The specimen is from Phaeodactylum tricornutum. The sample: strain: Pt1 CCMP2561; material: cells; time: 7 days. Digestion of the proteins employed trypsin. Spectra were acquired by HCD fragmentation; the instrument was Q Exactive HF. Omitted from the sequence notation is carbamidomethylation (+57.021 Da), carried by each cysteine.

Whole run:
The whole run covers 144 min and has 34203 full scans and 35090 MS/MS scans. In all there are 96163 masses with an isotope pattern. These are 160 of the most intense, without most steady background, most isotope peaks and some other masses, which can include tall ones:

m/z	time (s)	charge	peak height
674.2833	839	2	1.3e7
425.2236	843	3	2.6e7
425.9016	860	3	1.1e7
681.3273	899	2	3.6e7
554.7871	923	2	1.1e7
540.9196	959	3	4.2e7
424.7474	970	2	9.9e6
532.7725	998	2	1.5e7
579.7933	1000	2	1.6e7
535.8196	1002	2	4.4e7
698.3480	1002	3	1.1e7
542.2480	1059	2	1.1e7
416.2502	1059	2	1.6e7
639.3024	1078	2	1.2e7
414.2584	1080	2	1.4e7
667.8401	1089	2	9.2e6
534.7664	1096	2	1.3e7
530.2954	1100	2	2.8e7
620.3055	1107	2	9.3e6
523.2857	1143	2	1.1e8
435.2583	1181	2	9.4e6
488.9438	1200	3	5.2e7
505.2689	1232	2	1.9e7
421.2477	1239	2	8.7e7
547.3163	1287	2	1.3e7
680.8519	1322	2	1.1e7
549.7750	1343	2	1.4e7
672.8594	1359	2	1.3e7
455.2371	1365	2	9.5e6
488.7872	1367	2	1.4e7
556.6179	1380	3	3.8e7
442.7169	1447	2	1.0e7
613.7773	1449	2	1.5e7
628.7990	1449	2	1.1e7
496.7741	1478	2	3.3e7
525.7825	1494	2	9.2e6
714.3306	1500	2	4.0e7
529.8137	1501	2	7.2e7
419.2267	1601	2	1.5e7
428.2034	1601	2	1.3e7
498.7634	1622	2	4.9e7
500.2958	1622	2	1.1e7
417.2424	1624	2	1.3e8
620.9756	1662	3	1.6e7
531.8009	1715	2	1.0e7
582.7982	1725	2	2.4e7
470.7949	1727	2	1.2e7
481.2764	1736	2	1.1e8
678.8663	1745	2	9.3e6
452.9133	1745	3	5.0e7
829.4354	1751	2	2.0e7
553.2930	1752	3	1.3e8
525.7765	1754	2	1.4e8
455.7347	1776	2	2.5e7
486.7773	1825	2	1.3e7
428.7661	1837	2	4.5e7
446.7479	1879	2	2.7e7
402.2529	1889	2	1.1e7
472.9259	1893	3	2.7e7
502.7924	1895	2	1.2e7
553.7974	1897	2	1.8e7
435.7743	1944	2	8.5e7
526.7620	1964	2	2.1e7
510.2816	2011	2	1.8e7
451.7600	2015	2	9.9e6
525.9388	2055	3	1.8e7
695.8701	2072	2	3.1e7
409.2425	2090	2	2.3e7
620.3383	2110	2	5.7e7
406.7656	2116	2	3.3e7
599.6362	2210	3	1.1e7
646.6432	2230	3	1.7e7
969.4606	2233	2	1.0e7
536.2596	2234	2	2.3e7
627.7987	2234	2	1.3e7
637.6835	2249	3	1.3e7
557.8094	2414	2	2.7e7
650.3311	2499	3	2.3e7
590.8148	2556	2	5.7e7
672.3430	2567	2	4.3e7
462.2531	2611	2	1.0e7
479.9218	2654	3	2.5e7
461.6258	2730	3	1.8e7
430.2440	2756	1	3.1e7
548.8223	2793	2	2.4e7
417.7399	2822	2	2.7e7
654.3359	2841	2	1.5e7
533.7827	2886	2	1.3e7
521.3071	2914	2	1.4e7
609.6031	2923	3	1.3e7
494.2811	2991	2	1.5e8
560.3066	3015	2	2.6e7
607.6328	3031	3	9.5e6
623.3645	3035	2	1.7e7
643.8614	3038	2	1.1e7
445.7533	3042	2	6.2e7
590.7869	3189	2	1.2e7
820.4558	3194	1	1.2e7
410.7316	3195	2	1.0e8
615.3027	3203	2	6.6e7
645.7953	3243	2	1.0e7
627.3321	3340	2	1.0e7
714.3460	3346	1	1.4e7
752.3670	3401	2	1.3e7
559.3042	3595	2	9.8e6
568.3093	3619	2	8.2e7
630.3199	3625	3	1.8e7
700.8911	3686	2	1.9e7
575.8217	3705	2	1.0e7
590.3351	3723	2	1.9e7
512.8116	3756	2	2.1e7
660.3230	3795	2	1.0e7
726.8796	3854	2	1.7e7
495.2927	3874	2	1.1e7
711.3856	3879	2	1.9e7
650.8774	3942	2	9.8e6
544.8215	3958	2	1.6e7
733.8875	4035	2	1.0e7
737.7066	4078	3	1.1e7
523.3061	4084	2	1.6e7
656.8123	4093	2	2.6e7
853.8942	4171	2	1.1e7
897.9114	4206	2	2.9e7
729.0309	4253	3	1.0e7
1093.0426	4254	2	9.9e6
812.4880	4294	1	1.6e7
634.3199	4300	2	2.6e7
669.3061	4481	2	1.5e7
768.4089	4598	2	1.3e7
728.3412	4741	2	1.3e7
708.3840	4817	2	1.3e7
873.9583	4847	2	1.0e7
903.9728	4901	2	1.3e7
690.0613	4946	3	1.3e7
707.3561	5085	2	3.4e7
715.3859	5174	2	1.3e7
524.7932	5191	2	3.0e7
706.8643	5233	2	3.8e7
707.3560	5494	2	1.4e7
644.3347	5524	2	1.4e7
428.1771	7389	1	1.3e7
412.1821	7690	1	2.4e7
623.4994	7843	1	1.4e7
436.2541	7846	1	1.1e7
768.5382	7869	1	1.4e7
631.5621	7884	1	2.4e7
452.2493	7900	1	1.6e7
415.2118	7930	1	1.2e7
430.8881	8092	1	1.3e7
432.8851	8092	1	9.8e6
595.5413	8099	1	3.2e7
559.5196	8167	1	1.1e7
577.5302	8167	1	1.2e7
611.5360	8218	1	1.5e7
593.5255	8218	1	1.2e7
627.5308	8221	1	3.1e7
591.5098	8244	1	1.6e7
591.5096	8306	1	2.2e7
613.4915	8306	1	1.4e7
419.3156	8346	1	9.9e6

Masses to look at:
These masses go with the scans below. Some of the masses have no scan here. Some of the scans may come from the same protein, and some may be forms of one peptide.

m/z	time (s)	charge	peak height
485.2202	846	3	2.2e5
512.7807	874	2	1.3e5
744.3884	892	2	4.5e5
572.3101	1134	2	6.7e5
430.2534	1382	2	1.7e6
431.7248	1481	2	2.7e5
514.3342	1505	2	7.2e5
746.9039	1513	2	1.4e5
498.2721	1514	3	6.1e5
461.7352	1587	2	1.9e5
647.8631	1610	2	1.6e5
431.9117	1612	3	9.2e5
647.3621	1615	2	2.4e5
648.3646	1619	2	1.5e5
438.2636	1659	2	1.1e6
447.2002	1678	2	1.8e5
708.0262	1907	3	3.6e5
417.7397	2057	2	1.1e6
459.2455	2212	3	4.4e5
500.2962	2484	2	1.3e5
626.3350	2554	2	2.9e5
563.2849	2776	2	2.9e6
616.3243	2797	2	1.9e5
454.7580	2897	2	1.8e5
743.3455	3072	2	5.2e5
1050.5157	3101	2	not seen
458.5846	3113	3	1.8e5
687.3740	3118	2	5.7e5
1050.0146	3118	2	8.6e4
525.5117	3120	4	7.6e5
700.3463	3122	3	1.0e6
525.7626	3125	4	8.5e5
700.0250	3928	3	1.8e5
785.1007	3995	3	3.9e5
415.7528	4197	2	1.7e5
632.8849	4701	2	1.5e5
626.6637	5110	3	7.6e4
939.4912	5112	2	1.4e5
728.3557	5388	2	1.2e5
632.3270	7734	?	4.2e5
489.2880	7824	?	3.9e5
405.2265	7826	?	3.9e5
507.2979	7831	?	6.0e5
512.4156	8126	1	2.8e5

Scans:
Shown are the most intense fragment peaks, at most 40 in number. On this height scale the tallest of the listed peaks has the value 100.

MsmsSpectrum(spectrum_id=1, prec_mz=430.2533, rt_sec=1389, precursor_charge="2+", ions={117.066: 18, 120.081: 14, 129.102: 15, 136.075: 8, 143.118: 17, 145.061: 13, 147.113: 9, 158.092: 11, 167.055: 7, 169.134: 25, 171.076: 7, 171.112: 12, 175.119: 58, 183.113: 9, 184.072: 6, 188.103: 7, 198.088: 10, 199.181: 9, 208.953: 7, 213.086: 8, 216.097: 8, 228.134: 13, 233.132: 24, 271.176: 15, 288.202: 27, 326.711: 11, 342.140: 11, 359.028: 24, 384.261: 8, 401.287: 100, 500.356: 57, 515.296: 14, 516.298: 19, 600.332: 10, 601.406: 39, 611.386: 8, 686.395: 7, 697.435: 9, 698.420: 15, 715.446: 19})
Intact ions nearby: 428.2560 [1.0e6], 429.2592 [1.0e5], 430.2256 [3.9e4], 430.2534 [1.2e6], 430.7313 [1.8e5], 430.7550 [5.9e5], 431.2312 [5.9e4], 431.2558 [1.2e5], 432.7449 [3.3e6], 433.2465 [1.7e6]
Assignments: a2 at 117.066; b2 at 145.061; y1-NH3 at 158.092; y1 at 175.119; internal NT-CO at 188.103; internal NT-H2O at 198.088; internal NT at 216.097; y2-NH3 at 271.176; y2 at 288.202; b4-H2O at 342.140; y3-NH3 at 384.261; y3 at 401.287; y4 at 500.356; y5 at 601.406; y6-H2O at 697.435; y6-NH3 at 698.420; y6 at 715.446
Interpretation: GSNTVLLR
Match confidence: almost certain
From: Large ribosomal subunit protein uL15/eL18 domain-containing protein (PTTT1_LOCUS36410, A0A8J9SA13)

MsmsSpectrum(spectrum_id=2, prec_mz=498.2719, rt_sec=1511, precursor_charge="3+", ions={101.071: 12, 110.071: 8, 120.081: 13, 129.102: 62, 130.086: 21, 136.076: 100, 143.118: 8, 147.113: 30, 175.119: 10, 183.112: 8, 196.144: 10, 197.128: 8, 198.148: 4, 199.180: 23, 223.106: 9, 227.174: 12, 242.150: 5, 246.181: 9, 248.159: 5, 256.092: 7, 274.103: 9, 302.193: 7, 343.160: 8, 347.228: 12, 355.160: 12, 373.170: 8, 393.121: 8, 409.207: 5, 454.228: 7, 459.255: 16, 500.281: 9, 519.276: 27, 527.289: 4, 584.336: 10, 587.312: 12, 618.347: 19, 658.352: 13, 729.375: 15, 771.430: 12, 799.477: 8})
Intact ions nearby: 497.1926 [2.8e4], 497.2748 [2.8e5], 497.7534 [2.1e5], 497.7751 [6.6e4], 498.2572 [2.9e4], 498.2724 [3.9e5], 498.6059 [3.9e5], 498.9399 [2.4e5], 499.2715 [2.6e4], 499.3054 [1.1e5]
Assignments: imm Q at 101.071; y1-H2O at 129.102; y1-NH3 at 130.086; imm Y at 136.076; y1 at 147.113; y2 at 246.181; internal GDT-H2O at 256.092; internal GDT at 274.103; internal ENV at 343.160; y3 at 347.228; internal VGDT at 373.170; y5 at 519.276; b5 at 584.336; y6 at 618.347; y7-NH3 at 729.375
Interpretation: IKENVYQVGDTVK
Match confidence: almost certain
From: Uncharacterized protein (PHATRDRAFT_42663, B7FP39)

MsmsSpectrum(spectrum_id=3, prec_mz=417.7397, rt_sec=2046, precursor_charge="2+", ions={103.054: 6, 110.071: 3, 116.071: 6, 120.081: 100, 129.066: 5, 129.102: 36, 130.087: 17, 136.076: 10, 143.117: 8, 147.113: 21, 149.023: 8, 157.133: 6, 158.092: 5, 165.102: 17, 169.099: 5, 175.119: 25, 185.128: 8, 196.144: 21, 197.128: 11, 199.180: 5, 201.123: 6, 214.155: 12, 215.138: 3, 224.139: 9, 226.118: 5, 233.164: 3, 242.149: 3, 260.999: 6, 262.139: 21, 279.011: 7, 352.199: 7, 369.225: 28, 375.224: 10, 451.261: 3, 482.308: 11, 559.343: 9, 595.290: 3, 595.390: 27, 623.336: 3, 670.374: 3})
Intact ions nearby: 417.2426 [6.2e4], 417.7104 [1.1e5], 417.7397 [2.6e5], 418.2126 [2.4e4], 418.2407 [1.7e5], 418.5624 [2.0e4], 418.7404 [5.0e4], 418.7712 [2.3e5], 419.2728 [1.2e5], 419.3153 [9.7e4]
Assignments: imm F at 120.081; y1-H2O at 129.102; y1-NH3 at 130.087; y1 at 147.113; y2 at 262.139; y3 at 375.224; y5 at 559.343; y6-NH3 at 670.374
Interpretation: FQALLDK
Match confidence: highly likely
From: Uncharacterized protein (PHATRDRAFT_49313, B7GA70)

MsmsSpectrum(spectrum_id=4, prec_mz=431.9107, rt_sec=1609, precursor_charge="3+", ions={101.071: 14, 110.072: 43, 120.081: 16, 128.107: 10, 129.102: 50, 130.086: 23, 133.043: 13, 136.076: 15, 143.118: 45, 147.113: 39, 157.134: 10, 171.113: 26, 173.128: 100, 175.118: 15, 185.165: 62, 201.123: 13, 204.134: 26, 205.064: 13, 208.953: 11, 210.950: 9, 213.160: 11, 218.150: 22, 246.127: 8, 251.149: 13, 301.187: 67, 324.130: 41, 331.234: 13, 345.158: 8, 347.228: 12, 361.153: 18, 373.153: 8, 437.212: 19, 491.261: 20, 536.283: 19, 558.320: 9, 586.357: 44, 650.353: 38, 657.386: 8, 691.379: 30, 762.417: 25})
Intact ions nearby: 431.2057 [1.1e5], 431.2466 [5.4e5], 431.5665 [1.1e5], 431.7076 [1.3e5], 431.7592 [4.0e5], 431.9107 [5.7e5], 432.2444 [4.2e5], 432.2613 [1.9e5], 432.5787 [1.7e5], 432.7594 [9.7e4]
Assignments: imm H at 110.072; y1-H2O at 129.102; y1-NH3 at 130.086; y1 at 147.113; a2 at 173.128; b2 at 201.123; y2 at 204.134; y3 at 301.187; internal DAH at 324.130; internal DAHL at 437.212; y6 at 558.320; y7 at 657.386
Interpretation: TVDAHLVVGTPGK
Match confidence: almost certain
From: RNA helicase (PHATRDRAFT_47384, B7G370)

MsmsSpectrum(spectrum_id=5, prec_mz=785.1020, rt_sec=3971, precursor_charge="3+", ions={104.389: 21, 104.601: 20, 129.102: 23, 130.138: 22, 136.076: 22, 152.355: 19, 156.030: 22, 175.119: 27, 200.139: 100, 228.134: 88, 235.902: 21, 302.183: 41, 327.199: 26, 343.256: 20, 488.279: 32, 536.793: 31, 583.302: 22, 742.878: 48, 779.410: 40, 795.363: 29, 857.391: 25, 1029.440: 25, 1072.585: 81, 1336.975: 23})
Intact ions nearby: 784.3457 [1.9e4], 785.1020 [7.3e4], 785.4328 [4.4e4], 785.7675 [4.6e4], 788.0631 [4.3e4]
Assignments: y1-H2O at 129.102; a2 at 200.139; b2 at 228.134; b3 at 327.199; y10 2+ at 488.279; y11 2+ at 536.793; y6 at 583.302; y8 at 779.410; y11 at 1072.585
Interpretation: NIVIATGSEVSPLPPVPVHNAGGK
Match confidence: highly likely
From: Dihydrolipoyl dehydrogenase (DLDH, B7FVM3)

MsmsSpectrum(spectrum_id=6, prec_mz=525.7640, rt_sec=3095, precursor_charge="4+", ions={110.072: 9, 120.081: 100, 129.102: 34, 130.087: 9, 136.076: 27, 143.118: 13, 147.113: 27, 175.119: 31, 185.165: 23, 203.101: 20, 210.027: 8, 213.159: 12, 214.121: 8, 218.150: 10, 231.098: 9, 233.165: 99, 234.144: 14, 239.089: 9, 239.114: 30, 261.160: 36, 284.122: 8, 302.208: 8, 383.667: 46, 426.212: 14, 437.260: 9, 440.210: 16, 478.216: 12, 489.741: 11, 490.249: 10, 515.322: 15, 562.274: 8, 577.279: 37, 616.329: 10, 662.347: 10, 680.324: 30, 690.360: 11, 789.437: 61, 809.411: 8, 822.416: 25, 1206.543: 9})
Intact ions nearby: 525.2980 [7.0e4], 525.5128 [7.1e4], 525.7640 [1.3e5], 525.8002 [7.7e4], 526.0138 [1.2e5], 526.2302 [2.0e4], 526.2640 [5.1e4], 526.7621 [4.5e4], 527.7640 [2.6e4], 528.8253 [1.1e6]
Assignments: imm H at 110.072; imm F at 120.081; y1-H2O at 129.102; y1-NH3 at 130.087; y1 at 147.113; y2 at 218.150; b2 at 239.114; b7 2+ at 383.667; b8 2+ at 440.210; b9 2+ at 489.741; y6-CH4SO at 616.329; y6 at 680.324
Interpretation: THFADHGIVIDNVSM(+15.99)DIAK picked at isotope +1
Match confidence: highly likely
From: Dihydrolipoyl dehydrogenase (DLDH, B7FVM3)

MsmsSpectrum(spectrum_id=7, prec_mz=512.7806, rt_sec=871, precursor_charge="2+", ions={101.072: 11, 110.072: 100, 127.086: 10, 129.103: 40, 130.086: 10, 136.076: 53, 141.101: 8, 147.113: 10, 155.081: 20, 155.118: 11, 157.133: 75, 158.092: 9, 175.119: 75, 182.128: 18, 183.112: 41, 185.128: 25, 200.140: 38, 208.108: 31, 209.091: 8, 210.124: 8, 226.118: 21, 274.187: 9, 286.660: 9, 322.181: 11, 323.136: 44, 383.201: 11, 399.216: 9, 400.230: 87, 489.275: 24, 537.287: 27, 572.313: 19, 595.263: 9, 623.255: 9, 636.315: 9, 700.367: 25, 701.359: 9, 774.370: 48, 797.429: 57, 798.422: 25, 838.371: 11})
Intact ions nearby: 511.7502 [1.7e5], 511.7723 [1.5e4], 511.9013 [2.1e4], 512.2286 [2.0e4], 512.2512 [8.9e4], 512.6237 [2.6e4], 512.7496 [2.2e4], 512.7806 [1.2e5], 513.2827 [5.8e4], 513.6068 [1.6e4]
Assignments: a1 at 101.072; y1-NH3 at 158.092; y1 at 175.119; a2 at 200.140; b2-H2O at 210.124; y2 at 274.187; y6 2+ at 322.181; y8 2+ at 399.216; y4-H2O at 400.230; y7 at 700.367; y8 at 797.429
Interpretation: QVPGPQGSVR
Match confidence: almost certain
From: Replication protein A subunit (RPA1, B7G5L2)

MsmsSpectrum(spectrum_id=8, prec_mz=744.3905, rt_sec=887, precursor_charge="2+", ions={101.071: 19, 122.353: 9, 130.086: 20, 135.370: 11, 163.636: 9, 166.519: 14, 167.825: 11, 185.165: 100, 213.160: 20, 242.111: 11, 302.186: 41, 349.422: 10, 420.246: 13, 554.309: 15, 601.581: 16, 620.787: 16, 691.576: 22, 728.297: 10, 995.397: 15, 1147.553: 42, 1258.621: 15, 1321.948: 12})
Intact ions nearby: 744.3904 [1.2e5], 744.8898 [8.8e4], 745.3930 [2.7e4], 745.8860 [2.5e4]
Assignments: imm Q at 101.071; y1-NH3 at 130.086; a2 at 185.165; b2 at 213.160; y4 at 420.246; y11 at 1147.553
Interpretation: VIQSDTSSHLSSVK
Match confidence: about even
From: RNA helicase (PHATRDRAFT_47384, B7G370), if the peptide is right

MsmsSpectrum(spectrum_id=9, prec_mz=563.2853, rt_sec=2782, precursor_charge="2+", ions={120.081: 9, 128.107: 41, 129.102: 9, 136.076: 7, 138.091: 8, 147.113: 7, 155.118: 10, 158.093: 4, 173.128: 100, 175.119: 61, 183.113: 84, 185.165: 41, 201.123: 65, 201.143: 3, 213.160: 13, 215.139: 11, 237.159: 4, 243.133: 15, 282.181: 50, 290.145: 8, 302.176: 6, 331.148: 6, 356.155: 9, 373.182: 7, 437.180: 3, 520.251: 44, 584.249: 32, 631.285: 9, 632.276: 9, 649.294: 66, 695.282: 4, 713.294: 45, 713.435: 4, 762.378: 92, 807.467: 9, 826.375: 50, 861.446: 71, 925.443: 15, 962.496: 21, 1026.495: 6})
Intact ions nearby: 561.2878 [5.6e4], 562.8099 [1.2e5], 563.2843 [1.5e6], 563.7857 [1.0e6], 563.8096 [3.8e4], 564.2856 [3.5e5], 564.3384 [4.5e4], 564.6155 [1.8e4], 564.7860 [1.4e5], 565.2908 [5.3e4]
Assignments: imm F at 120.081; y1-NH3 at 158.093; a2 at 173.128; y1 at 175.119; b2-H2O at 183.113; internal VI-CO at 185.165; b2 at 201.123; internal VI at 213.160; internal IE-CO at 215.139; internal IE at 243.133; b3-H2O at 282.181; y2 at 290.145; y3-CH4SO at 373.182; y3 at 437.180; y4-CH4SO at 520.251; y4 at 584.249; y5-CH4SO at 649.294; y5-H2O at 695.282; y5 at 713.294; y6-CH4SO at 762.378; y6 at 826.375; y7-CH4SO at 861.446; y7 at 925.443; y8-CH4SO at 962.496; y8 at 1026.495
Interpretation: VTVIEFM(+15.99)DR
Match confidence: almost certain
From: Dihydrolipoyl dehydrogenase (DLDH, B7FVM3)

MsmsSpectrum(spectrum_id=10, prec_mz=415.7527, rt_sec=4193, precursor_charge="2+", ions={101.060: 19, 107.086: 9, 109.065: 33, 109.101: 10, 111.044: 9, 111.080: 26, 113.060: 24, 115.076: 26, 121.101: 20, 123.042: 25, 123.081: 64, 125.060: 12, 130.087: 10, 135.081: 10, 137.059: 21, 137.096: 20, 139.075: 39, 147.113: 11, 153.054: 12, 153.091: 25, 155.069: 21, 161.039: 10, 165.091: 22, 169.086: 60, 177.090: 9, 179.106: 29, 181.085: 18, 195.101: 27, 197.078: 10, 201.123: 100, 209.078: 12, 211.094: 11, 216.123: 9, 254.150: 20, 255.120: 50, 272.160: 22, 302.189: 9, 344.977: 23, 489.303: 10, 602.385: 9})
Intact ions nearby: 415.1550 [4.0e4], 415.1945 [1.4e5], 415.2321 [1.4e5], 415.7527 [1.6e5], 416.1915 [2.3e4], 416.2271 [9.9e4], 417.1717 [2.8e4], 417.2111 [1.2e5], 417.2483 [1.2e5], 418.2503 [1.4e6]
Assignments: y1-NH3 at 130.087; y1 at 147.113; a2 at 201.123; y5 at 489.303; y6 at 602.385
Interpretation: DLLSALAK
Match confidence: highly likely
From: Replication protein A subunit (RPA1, B7G5L2)

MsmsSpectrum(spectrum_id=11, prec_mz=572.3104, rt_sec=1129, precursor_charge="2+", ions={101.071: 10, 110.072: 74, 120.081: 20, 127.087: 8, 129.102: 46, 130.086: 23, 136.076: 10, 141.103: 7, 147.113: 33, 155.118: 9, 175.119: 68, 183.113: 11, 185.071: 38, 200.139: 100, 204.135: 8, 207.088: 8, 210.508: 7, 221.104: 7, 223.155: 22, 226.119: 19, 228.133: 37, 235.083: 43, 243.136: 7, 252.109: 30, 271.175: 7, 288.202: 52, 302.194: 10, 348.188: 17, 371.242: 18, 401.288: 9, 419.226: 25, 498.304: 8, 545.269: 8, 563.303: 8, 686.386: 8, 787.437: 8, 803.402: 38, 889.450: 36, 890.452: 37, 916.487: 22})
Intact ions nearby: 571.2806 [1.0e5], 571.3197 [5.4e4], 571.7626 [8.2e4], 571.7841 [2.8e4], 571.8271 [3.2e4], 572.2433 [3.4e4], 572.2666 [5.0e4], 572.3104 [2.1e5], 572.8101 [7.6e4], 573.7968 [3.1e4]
Assignments: imm Q at 101.071; y1-H2O at 129.102; y1-NH3 at 130.086; y1 at 147.113; a2 at 200.139; y2 at 204.135; b2 at 228.133; y4 at 348.188; y5 at 419.226; precursor-H2O 2+ at 563.303; y9 at 803.402; y10 at 916.487
Interpretation: NLIGQAQAGSGK
Match confidence: almost certain
From: RNA helicase (PHATRDRAFT_47384, B7G370)

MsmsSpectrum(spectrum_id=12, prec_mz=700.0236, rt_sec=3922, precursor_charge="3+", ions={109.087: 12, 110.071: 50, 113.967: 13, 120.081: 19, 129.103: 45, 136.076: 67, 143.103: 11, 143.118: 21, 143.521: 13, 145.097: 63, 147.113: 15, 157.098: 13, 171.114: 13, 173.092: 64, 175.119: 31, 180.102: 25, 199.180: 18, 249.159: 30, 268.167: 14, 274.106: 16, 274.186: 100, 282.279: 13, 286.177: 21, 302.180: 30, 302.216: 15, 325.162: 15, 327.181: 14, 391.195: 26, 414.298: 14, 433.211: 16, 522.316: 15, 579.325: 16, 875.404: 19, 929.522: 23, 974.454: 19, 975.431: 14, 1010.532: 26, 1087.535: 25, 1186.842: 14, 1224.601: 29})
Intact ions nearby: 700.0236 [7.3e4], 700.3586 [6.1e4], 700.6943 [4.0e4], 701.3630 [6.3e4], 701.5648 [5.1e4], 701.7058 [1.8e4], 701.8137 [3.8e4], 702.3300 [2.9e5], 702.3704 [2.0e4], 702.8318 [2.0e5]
Assignments: imm H at 110.071; a2 at 145.097; b2 at 173.092; y1 at 175.119; b3-H2O at 268.167; y2 at 274.186; b3 at 286.177; b4 at 433.211; y8 at 974.454; y9 at 1087.535; y10 at 1224.601
Interpretation: TALM(+15.99)LSQIHLVENENDVR
Match confidence: highly likely
From: isoleucine--tRNA ligase (PHATRDRAFT_17198, B7FRF4)

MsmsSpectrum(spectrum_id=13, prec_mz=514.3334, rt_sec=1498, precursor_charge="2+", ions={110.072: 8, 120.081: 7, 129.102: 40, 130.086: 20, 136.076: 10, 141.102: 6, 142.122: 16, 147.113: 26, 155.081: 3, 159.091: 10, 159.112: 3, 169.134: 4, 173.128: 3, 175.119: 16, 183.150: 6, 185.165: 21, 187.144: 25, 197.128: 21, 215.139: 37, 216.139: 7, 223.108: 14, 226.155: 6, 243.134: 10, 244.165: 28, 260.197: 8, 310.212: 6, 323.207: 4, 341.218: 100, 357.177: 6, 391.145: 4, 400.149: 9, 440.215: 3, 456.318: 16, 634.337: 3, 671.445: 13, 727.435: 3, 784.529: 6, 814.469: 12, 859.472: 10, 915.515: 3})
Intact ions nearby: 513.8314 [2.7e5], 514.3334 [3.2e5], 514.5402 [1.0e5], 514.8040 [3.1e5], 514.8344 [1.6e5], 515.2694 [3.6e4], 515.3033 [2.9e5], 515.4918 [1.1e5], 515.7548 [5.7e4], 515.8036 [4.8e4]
Assignments: y1-H2O at 129.102; y1-NH3 at 130.086; y1 at 147.113; a2 at 215.139; b2 at 243.134; y2 at 260.197; internal PVI at 310.212; y4 at 456.318; y6 at 671.445; y7 at 784.529
Interpretation: ELISKPVIK picked at isotope +1
Match confidence: almost certain
From: Uncharacterized protein (PHATRDRAFT_42663, B7FP39)

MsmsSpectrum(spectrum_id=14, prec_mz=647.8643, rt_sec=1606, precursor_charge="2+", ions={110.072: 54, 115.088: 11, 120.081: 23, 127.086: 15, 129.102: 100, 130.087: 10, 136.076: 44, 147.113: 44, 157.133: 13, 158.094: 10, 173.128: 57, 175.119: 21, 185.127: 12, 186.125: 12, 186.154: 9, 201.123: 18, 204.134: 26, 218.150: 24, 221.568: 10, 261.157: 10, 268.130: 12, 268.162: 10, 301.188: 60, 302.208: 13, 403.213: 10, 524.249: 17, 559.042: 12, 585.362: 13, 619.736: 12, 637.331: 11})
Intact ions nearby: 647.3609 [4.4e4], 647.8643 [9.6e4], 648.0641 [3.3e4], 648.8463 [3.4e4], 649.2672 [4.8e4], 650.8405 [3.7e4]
Assignments: imm H at 110.072; y1-H2O at 129.102; y1-NH3 at 130.087; y1 at 147.113; a2 at 173.128; y2-H2O at 186.125; b2 at 201.123; y2 at 204.134; y3 at 301.188; b5 at 524.249; b6 at 637.331
Interpretation: TVDAHLVVGTPGK picked at isotope +1
Match confidence: almost certain
From: RNA helicase (PHATRDRAFT_47384, B7G370)

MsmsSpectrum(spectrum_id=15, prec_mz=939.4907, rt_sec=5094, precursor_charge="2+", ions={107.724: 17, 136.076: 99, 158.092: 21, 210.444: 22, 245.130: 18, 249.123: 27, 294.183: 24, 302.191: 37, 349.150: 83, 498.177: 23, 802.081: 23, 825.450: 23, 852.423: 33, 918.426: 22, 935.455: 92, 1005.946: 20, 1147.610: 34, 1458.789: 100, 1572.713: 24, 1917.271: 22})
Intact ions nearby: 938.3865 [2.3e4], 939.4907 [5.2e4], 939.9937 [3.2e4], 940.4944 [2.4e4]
Assignments: imm Y at 136.076; a2 at 158.092; b3 at 349.150; y8-NH3 at 918.426; y8 at 935.455; y10 at 1147.610; y13 at 1458.789
Interpretation: NAYAPTIVLPETAFSQR
Match confidence: highly likely
From: isoleucine--tRNA ligase (PHATRDRAFT_17198, B7FRF4)

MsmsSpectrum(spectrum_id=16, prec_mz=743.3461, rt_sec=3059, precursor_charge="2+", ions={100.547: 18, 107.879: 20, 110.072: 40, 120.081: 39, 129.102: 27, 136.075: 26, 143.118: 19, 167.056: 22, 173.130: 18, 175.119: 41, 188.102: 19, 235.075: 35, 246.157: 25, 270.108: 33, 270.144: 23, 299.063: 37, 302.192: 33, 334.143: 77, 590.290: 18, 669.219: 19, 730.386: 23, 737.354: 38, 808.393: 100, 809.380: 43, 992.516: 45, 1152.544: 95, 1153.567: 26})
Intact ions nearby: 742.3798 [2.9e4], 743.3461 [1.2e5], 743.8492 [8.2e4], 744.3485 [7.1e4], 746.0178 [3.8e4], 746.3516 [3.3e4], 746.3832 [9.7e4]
Assignments: imm F at 120.081; y1 at 175.119; b2 at 235.075; y2 at 246.157; b3-CH4SO at 270.144; b3 at 334.143; y5 at 590.290; y6 at 737.354; y7 at 808.393; y9 at 992.516; y10 at 1152.544
Interpretation: M(+15.99)SVCALAFTENAR
Match confidence: almost certain
From: Large ribosomal subunit protein uL15/eL18 domain-containing protein (PTTT1_LOCUS36410, A0A8J9SA13)

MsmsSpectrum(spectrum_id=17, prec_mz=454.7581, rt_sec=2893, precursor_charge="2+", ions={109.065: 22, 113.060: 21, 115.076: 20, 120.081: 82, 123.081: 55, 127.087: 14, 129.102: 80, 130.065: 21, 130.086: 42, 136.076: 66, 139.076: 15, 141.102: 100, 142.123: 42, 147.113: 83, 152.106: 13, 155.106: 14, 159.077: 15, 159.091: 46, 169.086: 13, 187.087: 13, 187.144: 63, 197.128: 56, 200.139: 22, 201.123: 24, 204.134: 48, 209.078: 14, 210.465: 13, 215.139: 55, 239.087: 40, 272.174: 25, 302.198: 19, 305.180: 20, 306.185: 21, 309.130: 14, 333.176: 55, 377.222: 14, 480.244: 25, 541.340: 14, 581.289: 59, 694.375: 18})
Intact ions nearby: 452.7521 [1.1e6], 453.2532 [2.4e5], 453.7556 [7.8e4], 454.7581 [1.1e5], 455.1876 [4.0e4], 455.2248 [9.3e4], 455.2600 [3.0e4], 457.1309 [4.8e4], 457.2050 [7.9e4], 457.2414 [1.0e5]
Assignments: imm F at 120.081; y1-H2O at 129.102; y1-NH3 at 130.086; y1 at 147.113; a2 at 187.144; b2-H2O at 197.128; b2 at 215.139; y3 at 333.176; y4 at 480.244; y5 at 581.289; y6 at 694.375
Interpretation: LTITFGEK
Match confidence: almost certain
From: Cell division control protein 73 C-terminal domain-containing protein (PTTT1_LOCUS8496, A0A8J9S3T6)

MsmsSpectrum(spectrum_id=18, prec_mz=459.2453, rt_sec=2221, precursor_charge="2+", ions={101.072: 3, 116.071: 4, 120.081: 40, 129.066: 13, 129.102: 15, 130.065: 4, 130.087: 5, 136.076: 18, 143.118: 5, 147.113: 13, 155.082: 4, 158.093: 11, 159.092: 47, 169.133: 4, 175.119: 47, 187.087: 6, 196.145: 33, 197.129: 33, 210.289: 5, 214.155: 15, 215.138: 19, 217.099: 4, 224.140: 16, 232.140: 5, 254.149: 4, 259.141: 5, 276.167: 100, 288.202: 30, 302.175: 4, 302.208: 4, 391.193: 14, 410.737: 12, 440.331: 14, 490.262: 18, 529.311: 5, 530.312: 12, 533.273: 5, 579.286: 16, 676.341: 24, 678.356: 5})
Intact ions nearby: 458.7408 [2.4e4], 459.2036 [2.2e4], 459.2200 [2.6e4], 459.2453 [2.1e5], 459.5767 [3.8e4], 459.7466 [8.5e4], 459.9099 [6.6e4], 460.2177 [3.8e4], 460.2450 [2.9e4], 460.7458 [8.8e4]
Assignments: a1 at 101.072; y1-NH3 at 158.093; imm W at 159.092; y1 at 175.119; a2 at 214.155; b2-H2O at 224.140; y2-NH3 at 259.141; y2 at 276.167; y3 at 391.193; y4 at 490.262; y5 at 676.341
Interpretation: QLWVDTR
Match confidence: highly likely
From: RNA helicase (PHATRDRAFT_47384, B7G370)

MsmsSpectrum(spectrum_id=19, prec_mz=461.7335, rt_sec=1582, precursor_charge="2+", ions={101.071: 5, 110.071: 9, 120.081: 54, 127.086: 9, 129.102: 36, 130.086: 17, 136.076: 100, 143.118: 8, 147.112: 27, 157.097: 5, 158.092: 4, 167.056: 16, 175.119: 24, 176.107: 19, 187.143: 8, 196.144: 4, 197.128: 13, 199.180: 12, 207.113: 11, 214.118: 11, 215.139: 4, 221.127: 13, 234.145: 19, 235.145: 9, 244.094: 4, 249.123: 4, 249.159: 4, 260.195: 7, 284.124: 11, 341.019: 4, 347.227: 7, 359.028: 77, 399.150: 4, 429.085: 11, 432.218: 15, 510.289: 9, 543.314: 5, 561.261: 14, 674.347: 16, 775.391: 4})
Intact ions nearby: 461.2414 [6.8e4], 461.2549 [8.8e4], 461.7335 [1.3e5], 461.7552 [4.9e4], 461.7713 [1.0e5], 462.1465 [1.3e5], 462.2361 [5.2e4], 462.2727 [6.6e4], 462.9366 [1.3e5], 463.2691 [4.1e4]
Assignments: imm F at 120.081; y1-NH3 at 158.092; y1 at 175.119; a2 at 221.127; b2 at 249.123; y4 at 432.218; y5 at 561.261; y6 at 674.347; y7 at 775.391
Interpretation: FTIEAGER
Match confidence: highly likely
From: isoleucine--tRNA ligase (PHATRDRAFT_17198, B7FRF4)

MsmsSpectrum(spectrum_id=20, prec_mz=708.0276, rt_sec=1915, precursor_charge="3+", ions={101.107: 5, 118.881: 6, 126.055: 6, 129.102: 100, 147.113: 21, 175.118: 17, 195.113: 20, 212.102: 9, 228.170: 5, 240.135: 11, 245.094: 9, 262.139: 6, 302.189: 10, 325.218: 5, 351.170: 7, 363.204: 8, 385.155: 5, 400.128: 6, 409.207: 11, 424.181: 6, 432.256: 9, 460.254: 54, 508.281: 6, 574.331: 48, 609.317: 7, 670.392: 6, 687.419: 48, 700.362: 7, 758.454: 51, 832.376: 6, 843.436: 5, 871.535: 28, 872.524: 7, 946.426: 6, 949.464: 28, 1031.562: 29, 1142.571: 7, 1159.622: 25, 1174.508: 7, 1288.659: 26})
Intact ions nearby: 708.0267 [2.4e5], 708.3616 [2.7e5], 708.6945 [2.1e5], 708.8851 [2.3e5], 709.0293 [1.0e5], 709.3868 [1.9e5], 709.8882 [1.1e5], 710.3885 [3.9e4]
Assignments: a1 at 101.107; y1-H2O at 129.102; y1 at 147.113; b2 at 228.170; y2 at 262.139; b3 at 325.218; internal PPPA at 363.204; y3 at 409.207; internal PPPPA at 460.254; y4 at 508.281; y5 at 609.317; b7-NH3 at 670.392; b7 at 687.419; y8 at 949.464
Interpretation: KVPPPPAPM(+15.99)QNPNETVFDK
Match confidence: almost certain
From: Uncharacterized protein (PHATRDRAFT_42663, B7FP39)
Likely also present: KEQCLALGTQLR (2+), giving y1 at 175.118; y5 at 574.331; y7 at 758.454; b7 at 843.436; y8 at 871.535; y9 at 1031.562; y10 at 1159.622; y11 at 1288.659

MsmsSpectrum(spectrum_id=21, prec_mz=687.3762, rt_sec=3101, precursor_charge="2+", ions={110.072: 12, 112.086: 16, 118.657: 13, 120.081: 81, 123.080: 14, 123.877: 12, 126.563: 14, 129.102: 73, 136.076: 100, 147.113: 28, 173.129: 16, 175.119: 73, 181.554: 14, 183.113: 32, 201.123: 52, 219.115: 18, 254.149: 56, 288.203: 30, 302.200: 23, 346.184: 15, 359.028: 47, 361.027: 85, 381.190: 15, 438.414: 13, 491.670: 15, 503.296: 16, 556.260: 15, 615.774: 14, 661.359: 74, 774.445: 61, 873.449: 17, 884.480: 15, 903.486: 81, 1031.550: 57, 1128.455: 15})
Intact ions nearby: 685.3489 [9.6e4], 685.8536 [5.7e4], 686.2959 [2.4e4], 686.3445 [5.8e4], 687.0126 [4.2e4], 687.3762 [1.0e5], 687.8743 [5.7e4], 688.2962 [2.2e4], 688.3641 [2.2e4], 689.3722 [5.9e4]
Assignments: imm R-NH3 at 112.086; a2 at 173.129; y1 at 175.119; b2-H2O at 183.113; b2 at 201.123; b3-H2O at 254.149; y4 at 503.296; y6 at 661.359; y7 at 774.445; y8 at 903.486; y9 at 1031.550
Interpretation: LSAAQEISASIQR
Match confidence: almost certain
From: Uncharacterized protein (PHATRDRAFT_42663, B7FP39)

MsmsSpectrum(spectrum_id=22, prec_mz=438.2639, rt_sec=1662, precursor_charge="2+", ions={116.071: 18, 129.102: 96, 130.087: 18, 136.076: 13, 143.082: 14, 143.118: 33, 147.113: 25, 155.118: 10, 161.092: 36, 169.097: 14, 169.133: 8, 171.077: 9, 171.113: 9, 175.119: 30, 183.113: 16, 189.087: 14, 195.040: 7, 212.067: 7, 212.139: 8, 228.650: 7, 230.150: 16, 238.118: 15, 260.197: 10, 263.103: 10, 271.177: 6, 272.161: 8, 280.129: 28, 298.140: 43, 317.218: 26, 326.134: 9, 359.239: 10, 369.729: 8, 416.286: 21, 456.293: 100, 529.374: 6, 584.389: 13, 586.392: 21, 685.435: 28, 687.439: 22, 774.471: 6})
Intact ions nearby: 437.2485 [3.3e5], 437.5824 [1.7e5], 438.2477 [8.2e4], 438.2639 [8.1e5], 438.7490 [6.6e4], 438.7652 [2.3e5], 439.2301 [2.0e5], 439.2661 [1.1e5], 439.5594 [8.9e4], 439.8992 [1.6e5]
Assignments: y1-H2O at 129.102; y1-NH3 at 130.087; y1 at 147.113; a2 at 161.092; b2-H2O at 171.077; b2 at 189.087; y2 at 260.197; internal TGI at 272.161; y3 at 317.218; y4 at 416.286; y5 at 529.374; y6 at 586.392; y7 at 687.439; y8 at 774.471
Interpretation: TSTGIVGLK
Match confidence: almost certain
From: Uncharacterized protein (PHATRDRAFT_49313, B7GA70)

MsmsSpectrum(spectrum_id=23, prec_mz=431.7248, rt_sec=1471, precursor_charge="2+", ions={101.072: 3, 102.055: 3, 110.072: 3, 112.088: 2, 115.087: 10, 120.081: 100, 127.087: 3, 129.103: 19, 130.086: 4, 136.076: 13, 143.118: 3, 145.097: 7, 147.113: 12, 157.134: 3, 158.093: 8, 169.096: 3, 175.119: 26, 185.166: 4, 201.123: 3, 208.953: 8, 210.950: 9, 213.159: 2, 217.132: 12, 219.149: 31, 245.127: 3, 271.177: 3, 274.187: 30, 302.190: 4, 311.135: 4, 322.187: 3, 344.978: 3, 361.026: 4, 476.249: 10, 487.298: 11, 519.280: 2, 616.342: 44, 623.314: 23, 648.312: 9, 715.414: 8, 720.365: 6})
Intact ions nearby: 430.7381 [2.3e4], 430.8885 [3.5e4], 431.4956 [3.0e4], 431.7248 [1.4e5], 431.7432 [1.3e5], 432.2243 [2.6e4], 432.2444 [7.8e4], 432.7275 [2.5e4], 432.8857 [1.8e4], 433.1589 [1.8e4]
Assignments: imm R-NH3 at 112.088; a2 at 115.087; imm F at 120.081; y1-NH3 at 158.093; internal AP at 169.096; y1 at 175.119; internal PF-CO at 217.132; internal PF at 245.127; y2 at 274.187; y4 at 476.249; y5 at 623.314; y6 at 720.365
Interpretation: AAPFSDVR
Match confidence: highly likely
From: Uncharacterized protein (PTTT1_LOCUS21336, A0A8J9X376)

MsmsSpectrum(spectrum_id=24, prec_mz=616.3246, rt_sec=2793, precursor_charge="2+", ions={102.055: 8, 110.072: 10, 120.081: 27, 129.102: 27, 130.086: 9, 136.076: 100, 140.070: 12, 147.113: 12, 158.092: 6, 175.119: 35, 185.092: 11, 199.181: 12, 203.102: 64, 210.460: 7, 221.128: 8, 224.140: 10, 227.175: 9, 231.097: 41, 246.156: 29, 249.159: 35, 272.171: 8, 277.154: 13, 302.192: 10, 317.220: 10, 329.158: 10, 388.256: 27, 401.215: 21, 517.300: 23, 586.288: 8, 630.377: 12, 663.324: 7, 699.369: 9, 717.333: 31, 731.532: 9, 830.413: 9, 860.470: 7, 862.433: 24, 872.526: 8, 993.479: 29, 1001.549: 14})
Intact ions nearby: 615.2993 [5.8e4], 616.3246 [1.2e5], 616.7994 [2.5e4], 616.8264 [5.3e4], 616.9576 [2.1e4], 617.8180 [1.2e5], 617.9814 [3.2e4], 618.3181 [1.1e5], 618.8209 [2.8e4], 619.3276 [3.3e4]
Assignments: imm E at 102.055; y1-H2O at 129.102; y1-NH3 at 130.086; y1 at 147.113; a2 at 203.102; b2 at 231.097; y3 at 317.220; y4 at 388.256; y5 at 517.300; y6 at 630.377; y8 at 872.526; y9 at 1001.549
Interpretation: TEEELIEAGIK
Match confidence: almost certain
From: Dihydrolipoyl dehydrogenase (DLDH, B7FVM3)

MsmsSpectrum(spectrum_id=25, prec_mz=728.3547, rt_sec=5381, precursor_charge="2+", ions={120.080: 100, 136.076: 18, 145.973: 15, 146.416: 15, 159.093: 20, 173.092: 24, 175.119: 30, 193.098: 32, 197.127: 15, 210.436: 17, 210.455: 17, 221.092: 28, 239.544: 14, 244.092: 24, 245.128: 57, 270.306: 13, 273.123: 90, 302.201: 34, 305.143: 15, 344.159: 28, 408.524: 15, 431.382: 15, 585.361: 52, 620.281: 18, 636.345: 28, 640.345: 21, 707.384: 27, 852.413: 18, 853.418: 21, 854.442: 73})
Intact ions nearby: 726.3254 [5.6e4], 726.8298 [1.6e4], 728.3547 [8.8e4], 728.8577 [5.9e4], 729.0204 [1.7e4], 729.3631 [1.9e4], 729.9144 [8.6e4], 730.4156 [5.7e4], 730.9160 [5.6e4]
Assignments: imm F at 120.080; imm W at 159.093; b2 at 173.092; y1 at 175.119; y6 at 636.345; y7 at 707.384
Interpretation: ATDQWFASVAGFR
Match confidence: highly likely
From: isoleucine--tRNA ligase (PHATRDRAFT_17198, B7FRF4)

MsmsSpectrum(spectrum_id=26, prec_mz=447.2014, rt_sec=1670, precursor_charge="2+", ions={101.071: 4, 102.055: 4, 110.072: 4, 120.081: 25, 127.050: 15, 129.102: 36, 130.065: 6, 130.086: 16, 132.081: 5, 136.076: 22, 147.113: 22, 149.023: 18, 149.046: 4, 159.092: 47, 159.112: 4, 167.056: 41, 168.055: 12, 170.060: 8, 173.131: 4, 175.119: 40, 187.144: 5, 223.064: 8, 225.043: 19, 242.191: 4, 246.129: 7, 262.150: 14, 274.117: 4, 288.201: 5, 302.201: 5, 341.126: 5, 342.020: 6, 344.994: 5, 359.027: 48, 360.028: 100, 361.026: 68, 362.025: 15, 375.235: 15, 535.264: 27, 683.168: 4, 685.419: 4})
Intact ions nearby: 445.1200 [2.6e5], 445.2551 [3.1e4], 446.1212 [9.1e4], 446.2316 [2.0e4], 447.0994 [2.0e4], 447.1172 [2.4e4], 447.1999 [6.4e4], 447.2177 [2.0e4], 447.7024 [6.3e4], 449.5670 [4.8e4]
Assignments: imm W at 159.092; y1 at 175.119; y2 at 262.150; b3-H2O at 341.126; y3 at 375.235; y4 at 535.264
Interpretation: GDWCISR
Match confidence: highly likely
From: isoleucine--tRNA ligase (PHATRDRAFT_17198, B7FRF4)

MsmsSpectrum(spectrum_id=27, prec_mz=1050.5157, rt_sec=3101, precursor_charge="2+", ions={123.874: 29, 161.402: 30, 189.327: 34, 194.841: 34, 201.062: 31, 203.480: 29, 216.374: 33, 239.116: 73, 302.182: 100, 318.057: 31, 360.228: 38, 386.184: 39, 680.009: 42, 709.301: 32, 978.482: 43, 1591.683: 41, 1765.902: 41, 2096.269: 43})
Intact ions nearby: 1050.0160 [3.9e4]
Assignments: b2 at 239.116; b3 at 386.184; b6 at 709.301; b9 at 978.482
Interpretation: THFADHGIVIDNVSM(+15.99)DIAK picked at isotope +1
Match confidence: about even
From: Dihydrolipoyl dehydrogenase (DLDH, B7FVM3), if the peptide is right

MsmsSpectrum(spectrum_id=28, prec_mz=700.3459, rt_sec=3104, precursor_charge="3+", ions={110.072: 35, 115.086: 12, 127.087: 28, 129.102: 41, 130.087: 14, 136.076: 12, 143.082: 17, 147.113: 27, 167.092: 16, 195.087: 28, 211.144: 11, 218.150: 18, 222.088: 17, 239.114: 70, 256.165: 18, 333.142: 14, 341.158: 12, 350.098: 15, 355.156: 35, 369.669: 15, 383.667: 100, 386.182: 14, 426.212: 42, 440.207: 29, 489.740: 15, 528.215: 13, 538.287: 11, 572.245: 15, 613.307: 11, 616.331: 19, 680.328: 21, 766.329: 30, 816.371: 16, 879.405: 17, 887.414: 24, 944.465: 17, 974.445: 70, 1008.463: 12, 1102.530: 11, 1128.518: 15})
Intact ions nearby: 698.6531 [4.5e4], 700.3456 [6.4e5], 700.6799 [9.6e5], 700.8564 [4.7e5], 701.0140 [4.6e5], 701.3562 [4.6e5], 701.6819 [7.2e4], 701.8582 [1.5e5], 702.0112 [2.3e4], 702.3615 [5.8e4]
Assignments: imm H at 110.072; y1-H2O at 129.102; y1-NH3 at 130.087; y1 at 147.113; internal HG-CO at 167.092; internal HG at 195.087; y2 at 218.150; b2 at 239.114; b6 2+ at 355.156; b7 2+ at 383.667; b3 at 386.182; b8 2+ at 440.207; b9 2+ at 489.740; b5 at 572.245; y6-CH4SO at 616.331; y6 at 680.328; b7 at 766.329; b8 at 879.405; y9-CH4SO at 944.465; y9 at 1008.463
Interpretation: THFADHGIVIDNVSM(+15.99)DIAK
Match confidence: almost certain
From: Dihydrolipoyl dehydrogenase (DLDH, B7FVM3)

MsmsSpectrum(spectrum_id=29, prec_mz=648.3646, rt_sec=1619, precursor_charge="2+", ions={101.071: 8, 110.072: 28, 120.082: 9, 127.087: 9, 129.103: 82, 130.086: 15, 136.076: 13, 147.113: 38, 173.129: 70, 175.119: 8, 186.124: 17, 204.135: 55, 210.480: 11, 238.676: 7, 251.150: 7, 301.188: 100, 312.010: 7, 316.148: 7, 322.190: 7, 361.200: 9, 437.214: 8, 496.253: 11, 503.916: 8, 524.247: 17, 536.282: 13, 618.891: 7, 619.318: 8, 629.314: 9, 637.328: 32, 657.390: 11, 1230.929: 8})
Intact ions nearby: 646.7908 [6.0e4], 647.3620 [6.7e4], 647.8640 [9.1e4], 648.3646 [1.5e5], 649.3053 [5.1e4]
Assignments: imm H at 110.072; y1-H2O at 129.103; y1-NH3 at 130.086; y1 at 147.113; a2 at 173.129; y2-H2O at 186.124; y2 at 204.135; internal HL at 251.150; y3 at 301.188; b3 at 316.148; internal AHL at 322.190; internal DAHL at 437.214; a5 at 496.253; b5 at 524.247; b6-H2O at 619.318; b6 at 637.328; y7 at 657.390
Interpretation: TVDAHLVVGTPGK picked at isotope +2
Match confidence: almost certain
From: RNA helicase (PHATRDRAFT_47384, B7G370)

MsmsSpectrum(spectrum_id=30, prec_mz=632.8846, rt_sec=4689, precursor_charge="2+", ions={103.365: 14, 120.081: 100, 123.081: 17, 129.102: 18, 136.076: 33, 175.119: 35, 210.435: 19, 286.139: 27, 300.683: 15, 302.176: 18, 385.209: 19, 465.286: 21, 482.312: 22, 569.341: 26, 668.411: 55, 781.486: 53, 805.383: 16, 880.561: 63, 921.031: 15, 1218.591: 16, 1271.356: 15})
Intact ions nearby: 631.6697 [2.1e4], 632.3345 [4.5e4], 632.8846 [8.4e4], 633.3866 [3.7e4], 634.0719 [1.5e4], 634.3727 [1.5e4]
Assignments: y1 at 175.119; b3 at 286.139; b4 at 385.209; y4-NH3 at 465.286; y4 at 482.312; y5 at 569.341; y6 at 668.411; y7 at 781.486; y8 at 880.561
Interpretation: GDIVVLVSPPLR
Match confidence: almost certain
From: Sm domain-containing protein (PHATRDRAFT_42364, B7GDI5)

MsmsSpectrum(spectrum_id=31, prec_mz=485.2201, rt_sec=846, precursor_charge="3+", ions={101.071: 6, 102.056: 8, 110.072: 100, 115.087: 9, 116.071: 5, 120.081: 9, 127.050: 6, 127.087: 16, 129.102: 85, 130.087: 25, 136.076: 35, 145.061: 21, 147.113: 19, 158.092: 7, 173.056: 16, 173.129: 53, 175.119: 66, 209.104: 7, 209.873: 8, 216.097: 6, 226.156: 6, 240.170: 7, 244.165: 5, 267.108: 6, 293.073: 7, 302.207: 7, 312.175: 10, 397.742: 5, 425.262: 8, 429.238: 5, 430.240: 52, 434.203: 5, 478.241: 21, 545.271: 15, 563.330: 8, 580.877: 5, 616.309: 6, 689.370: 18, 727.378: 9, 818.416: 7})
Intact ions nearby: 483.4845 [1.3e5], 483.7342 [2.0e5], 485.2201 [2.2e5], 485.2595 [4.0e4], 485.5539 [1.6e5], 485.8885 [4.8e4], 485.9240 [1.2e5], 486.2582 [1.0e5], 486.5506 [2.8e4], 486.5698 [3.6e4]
Assignments: imm E at 102.056; imm H at 110.072; imm Y at 136.076; a2 at 145.061; y1-NH3 at 158.092; b2 at 173.056; y1 at 175.119; internal HE at 267.108; y2 at 312.175; y3 at 425.262; y7 2+ at 478.241; y5 at 689.370; y6 at 818.416
Interpretation: DGNPDHETYLHR
Match confidence: almost certain
From: RNA helicase (PHATRDRAFT_47384, B7G370)
Likely also present: SGAAKPTNLADGPTR (3+), giving b3 at 216.097; y4 at 430.240; y5 at 545.271; y6 at 616.309; b8 at 727.378

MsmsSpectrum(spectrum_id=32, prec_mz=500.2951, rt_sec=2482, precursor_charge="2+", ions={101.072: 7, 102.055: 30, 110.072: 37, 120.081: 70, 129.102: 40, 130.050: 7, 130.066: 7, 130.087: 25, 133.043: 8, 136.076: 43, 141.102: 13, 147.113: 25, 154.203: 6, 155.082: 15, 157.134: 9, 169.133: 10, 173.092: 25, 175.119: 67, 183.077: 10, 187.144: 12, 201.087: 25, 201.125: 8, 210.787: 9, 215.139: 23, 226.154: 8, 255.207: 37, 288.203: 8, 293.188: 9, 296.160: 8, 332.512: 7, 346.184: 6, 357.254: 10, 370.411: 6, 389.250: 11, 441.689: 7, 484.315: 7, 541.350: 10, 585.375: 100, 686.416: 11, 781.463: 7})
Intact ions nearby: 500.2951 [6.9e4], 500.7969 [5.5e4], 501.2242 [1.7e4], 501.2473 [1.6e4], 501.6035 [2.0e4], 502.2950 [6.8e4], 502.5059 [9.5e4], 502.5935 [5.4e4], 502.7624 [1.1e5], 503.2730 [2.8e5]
Assignments: a1 at 102.055; a2 at 173.092; y1 at 175.119; b2-H2O at 183.077; b2 at 201.087; y2 at 288.203; y5 2+ at 293.188; b3-H2O at 296.160; y3 at 389.250; y5 at 585.375; y6 at 686.416
Interpretation: EALTPVTLR
Match confidence: almost certain
From: isoleucine--tRNA ligase (PHATRDRAFT_17198, B7FRF4)

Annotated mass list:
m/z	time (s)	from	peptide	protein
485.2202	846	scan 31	DGNPDHETYLHR	RNA helicase (B7G370)
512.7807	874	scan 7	QVPGPQGSVR	RPA1
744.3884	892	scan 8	VIQSDTSSHLSSVK (uncertain)	RNA helicase (B7G370), if the peptide is right
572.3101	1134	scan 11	NLIGQAQAGSGK	RNA helicase (B7G370)
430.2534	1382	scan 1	GSNTVLLR	Large ribosomal subunit protein uL15/eL18 domain-containing protein (A0A8J9SA13)
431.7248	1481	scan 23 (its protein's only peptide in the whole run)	AAPFSDVR	Uncharacterized protein (A0A8J9X376) (rests on one peptide)
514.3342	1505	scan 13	ELISKPVIK picked at isotope +1	Uncharacterized protein (B7FP39)
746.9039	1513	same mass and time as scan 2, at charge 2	IKENVYQVGDTVK	Uncharacterized protein (B7FP39)
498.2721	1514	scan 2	IKENVYQVGDTVK	Uncharacterized protein (B7FP39)
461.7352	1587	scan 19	FTIEAGER	isoleucine--tRNA ligase (B7FRF4)
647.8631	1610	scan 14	TVDAHLVVGTPGK picked at isotope +1	RNA helicase (B7G370)
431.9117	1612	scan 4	TVDAHLVVGTPGK	RNA helicase (B7G370)
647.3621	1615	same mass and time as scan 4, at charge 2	TVDAHLVVGTPGK	RNA helicase (B7G370)
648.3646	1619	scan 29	TVDAHLVVGTPGK picked at isotope +2	RNA helicase (B7G370)
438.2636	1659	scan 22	TSTGIVGLK	Uncharacterized protein (B7GA70)
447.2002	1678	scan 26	GDWCISR	isoleucine--tRNA ligase (B7FRF4)
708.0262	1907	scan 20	KVPPPPAPM(+15.99)QNPNETVFDK	Uncharacterized protein (B7FP39)
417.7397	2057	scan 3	FQALLDK	Uncharacterized protein (B7GA70)
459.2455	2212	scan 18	QLWVDTR	RNA helicase (B7G370)
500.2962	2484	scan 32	EALTPVTLR	isoleucine--tRNA ligase (B7FRF4)
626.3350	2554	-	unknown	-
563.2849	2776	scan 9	VTVIEFM(+15.99)DR	DLDH
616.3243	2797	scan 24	TEEELIEAGIK	DLDH
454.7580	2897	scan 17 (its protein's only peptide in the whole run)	LTITFGEK	Cell division control protein 73 C-terminal domain-containing protein (A0A8J9S3T6) (rests on one peptide)
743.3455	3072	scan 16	M(+15.99)SVCALAFTENAR	Large ribosomal subunit protein uL15/eL18 domain-containing protein (A0A8J9SA13)
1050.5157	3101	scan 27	THFADHGIVIDNVSM(+15.99)DIAK picked at isotope +1 (uncertain)	DLDH, if the peptide is right
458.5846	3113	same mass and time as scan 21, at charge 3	LSAAQEISASIQR	Uncharacterized protein (B7FP39)
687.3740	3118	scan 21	LSAAQEISASIQR	Uncharacterized protein (B7FP39)
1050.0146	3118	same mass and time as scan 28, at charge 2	THFADHGIVIDNVSM(+15.99)DIAK	DLDH
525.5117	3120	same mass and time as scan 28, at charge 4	THFADHGIVIDNVSM(+15.99)DIAK	DLDH
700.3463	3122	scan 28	THFADHGIVIDNVSM(+15.99)DIAK	DLDH
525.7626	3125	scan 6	THFADHGIVIDNVSM(+15.99)DIAK picked at isotope +1	DLDH
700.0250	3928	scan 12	TALM(+15.99)LSQIHLVENENDVR	isoleucine--tRNA ligase (B7FRF4)
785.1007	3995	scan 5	NIVIATGSEVSPLPPVPVHNAGGK	DLDH
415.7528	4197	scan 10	DLLSALAK	RPA1
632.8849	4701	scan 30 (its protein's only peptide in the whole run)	GDIVVLVSPPLR	Sm domain-containing protein (B7GDI5) (rests on one peptide)
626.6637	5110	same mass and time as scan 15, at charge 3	NAYAPTIVLPETAFSQR	isoleucine--tRNA ligase (B7FRF4)
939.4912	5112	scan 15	NAYAPTIVLPETAFSQR	isoleucine--tRNA ligase (B7FRF4)
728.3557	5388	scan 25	ATDQWFASVAGFR	isoleucine--tRNA ligase (B7FRF4)
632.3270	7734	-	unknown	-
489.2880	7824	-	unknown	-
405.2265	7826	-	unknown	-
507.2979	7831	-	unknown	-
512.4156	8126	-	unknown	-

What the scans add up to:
- Scans 1 and 16: 2 peptides of Large ribosomal subunit protein uL15/eL18 domain-containing protein (PTTT1_LOCUS36410, A0A8J9SA13). These scans cover residues 99-111 and 134-141 of its 192 residues.
- Scans 2, 13, 20 and 21: 4 peptides of Uncharacterized protein (PHATRDRAFT_42663, B7FP39). These scans cover residues 133-151, 176-184, 187-199 and 238-250 of its 575 residues.
- Scans 3 and 22: 2 peptides of Uncharacterized protein (PHATRDRAFT_49313, B7GA70). These scans cover residues 52-60 and 73-79 of its 194 residues.
- Scans 4, 11, 14, 18, 29 and 31: 4 peptides of RNA helicase (PHATRDRAFT_47384, B7G370). These scans cover residues 138-149, 215-227, 317-323 and 424-435 of its 491 residues. Scan 8 may belong here too.
- Scans 5, 6, 9, 24 and 28: 4 peptides of Dihydrolipoyl dehydrogenase (DLDH, B7FVM3). These scans cover residues 96-114, 170-193, 233-241 and 397-407 of its 500 residues. Scan 27 may belong here too.
- Scans 7 and 10: 2 peptides of Replication protein A subunit (RPA1, B7G5L2). These scans cover residues 21-30 and 598-605 of its 606 residues.
- Scans 12, 15, 19, 25, 26 and 32: 6 peptides of isoleucine--tRNA ligase (PHATRDRAFT_17198, B7FRF4). These scans cover residues 59-75, 175-183, 427-434, 482-494, 523-529 and 954-971 of its 1052 residues.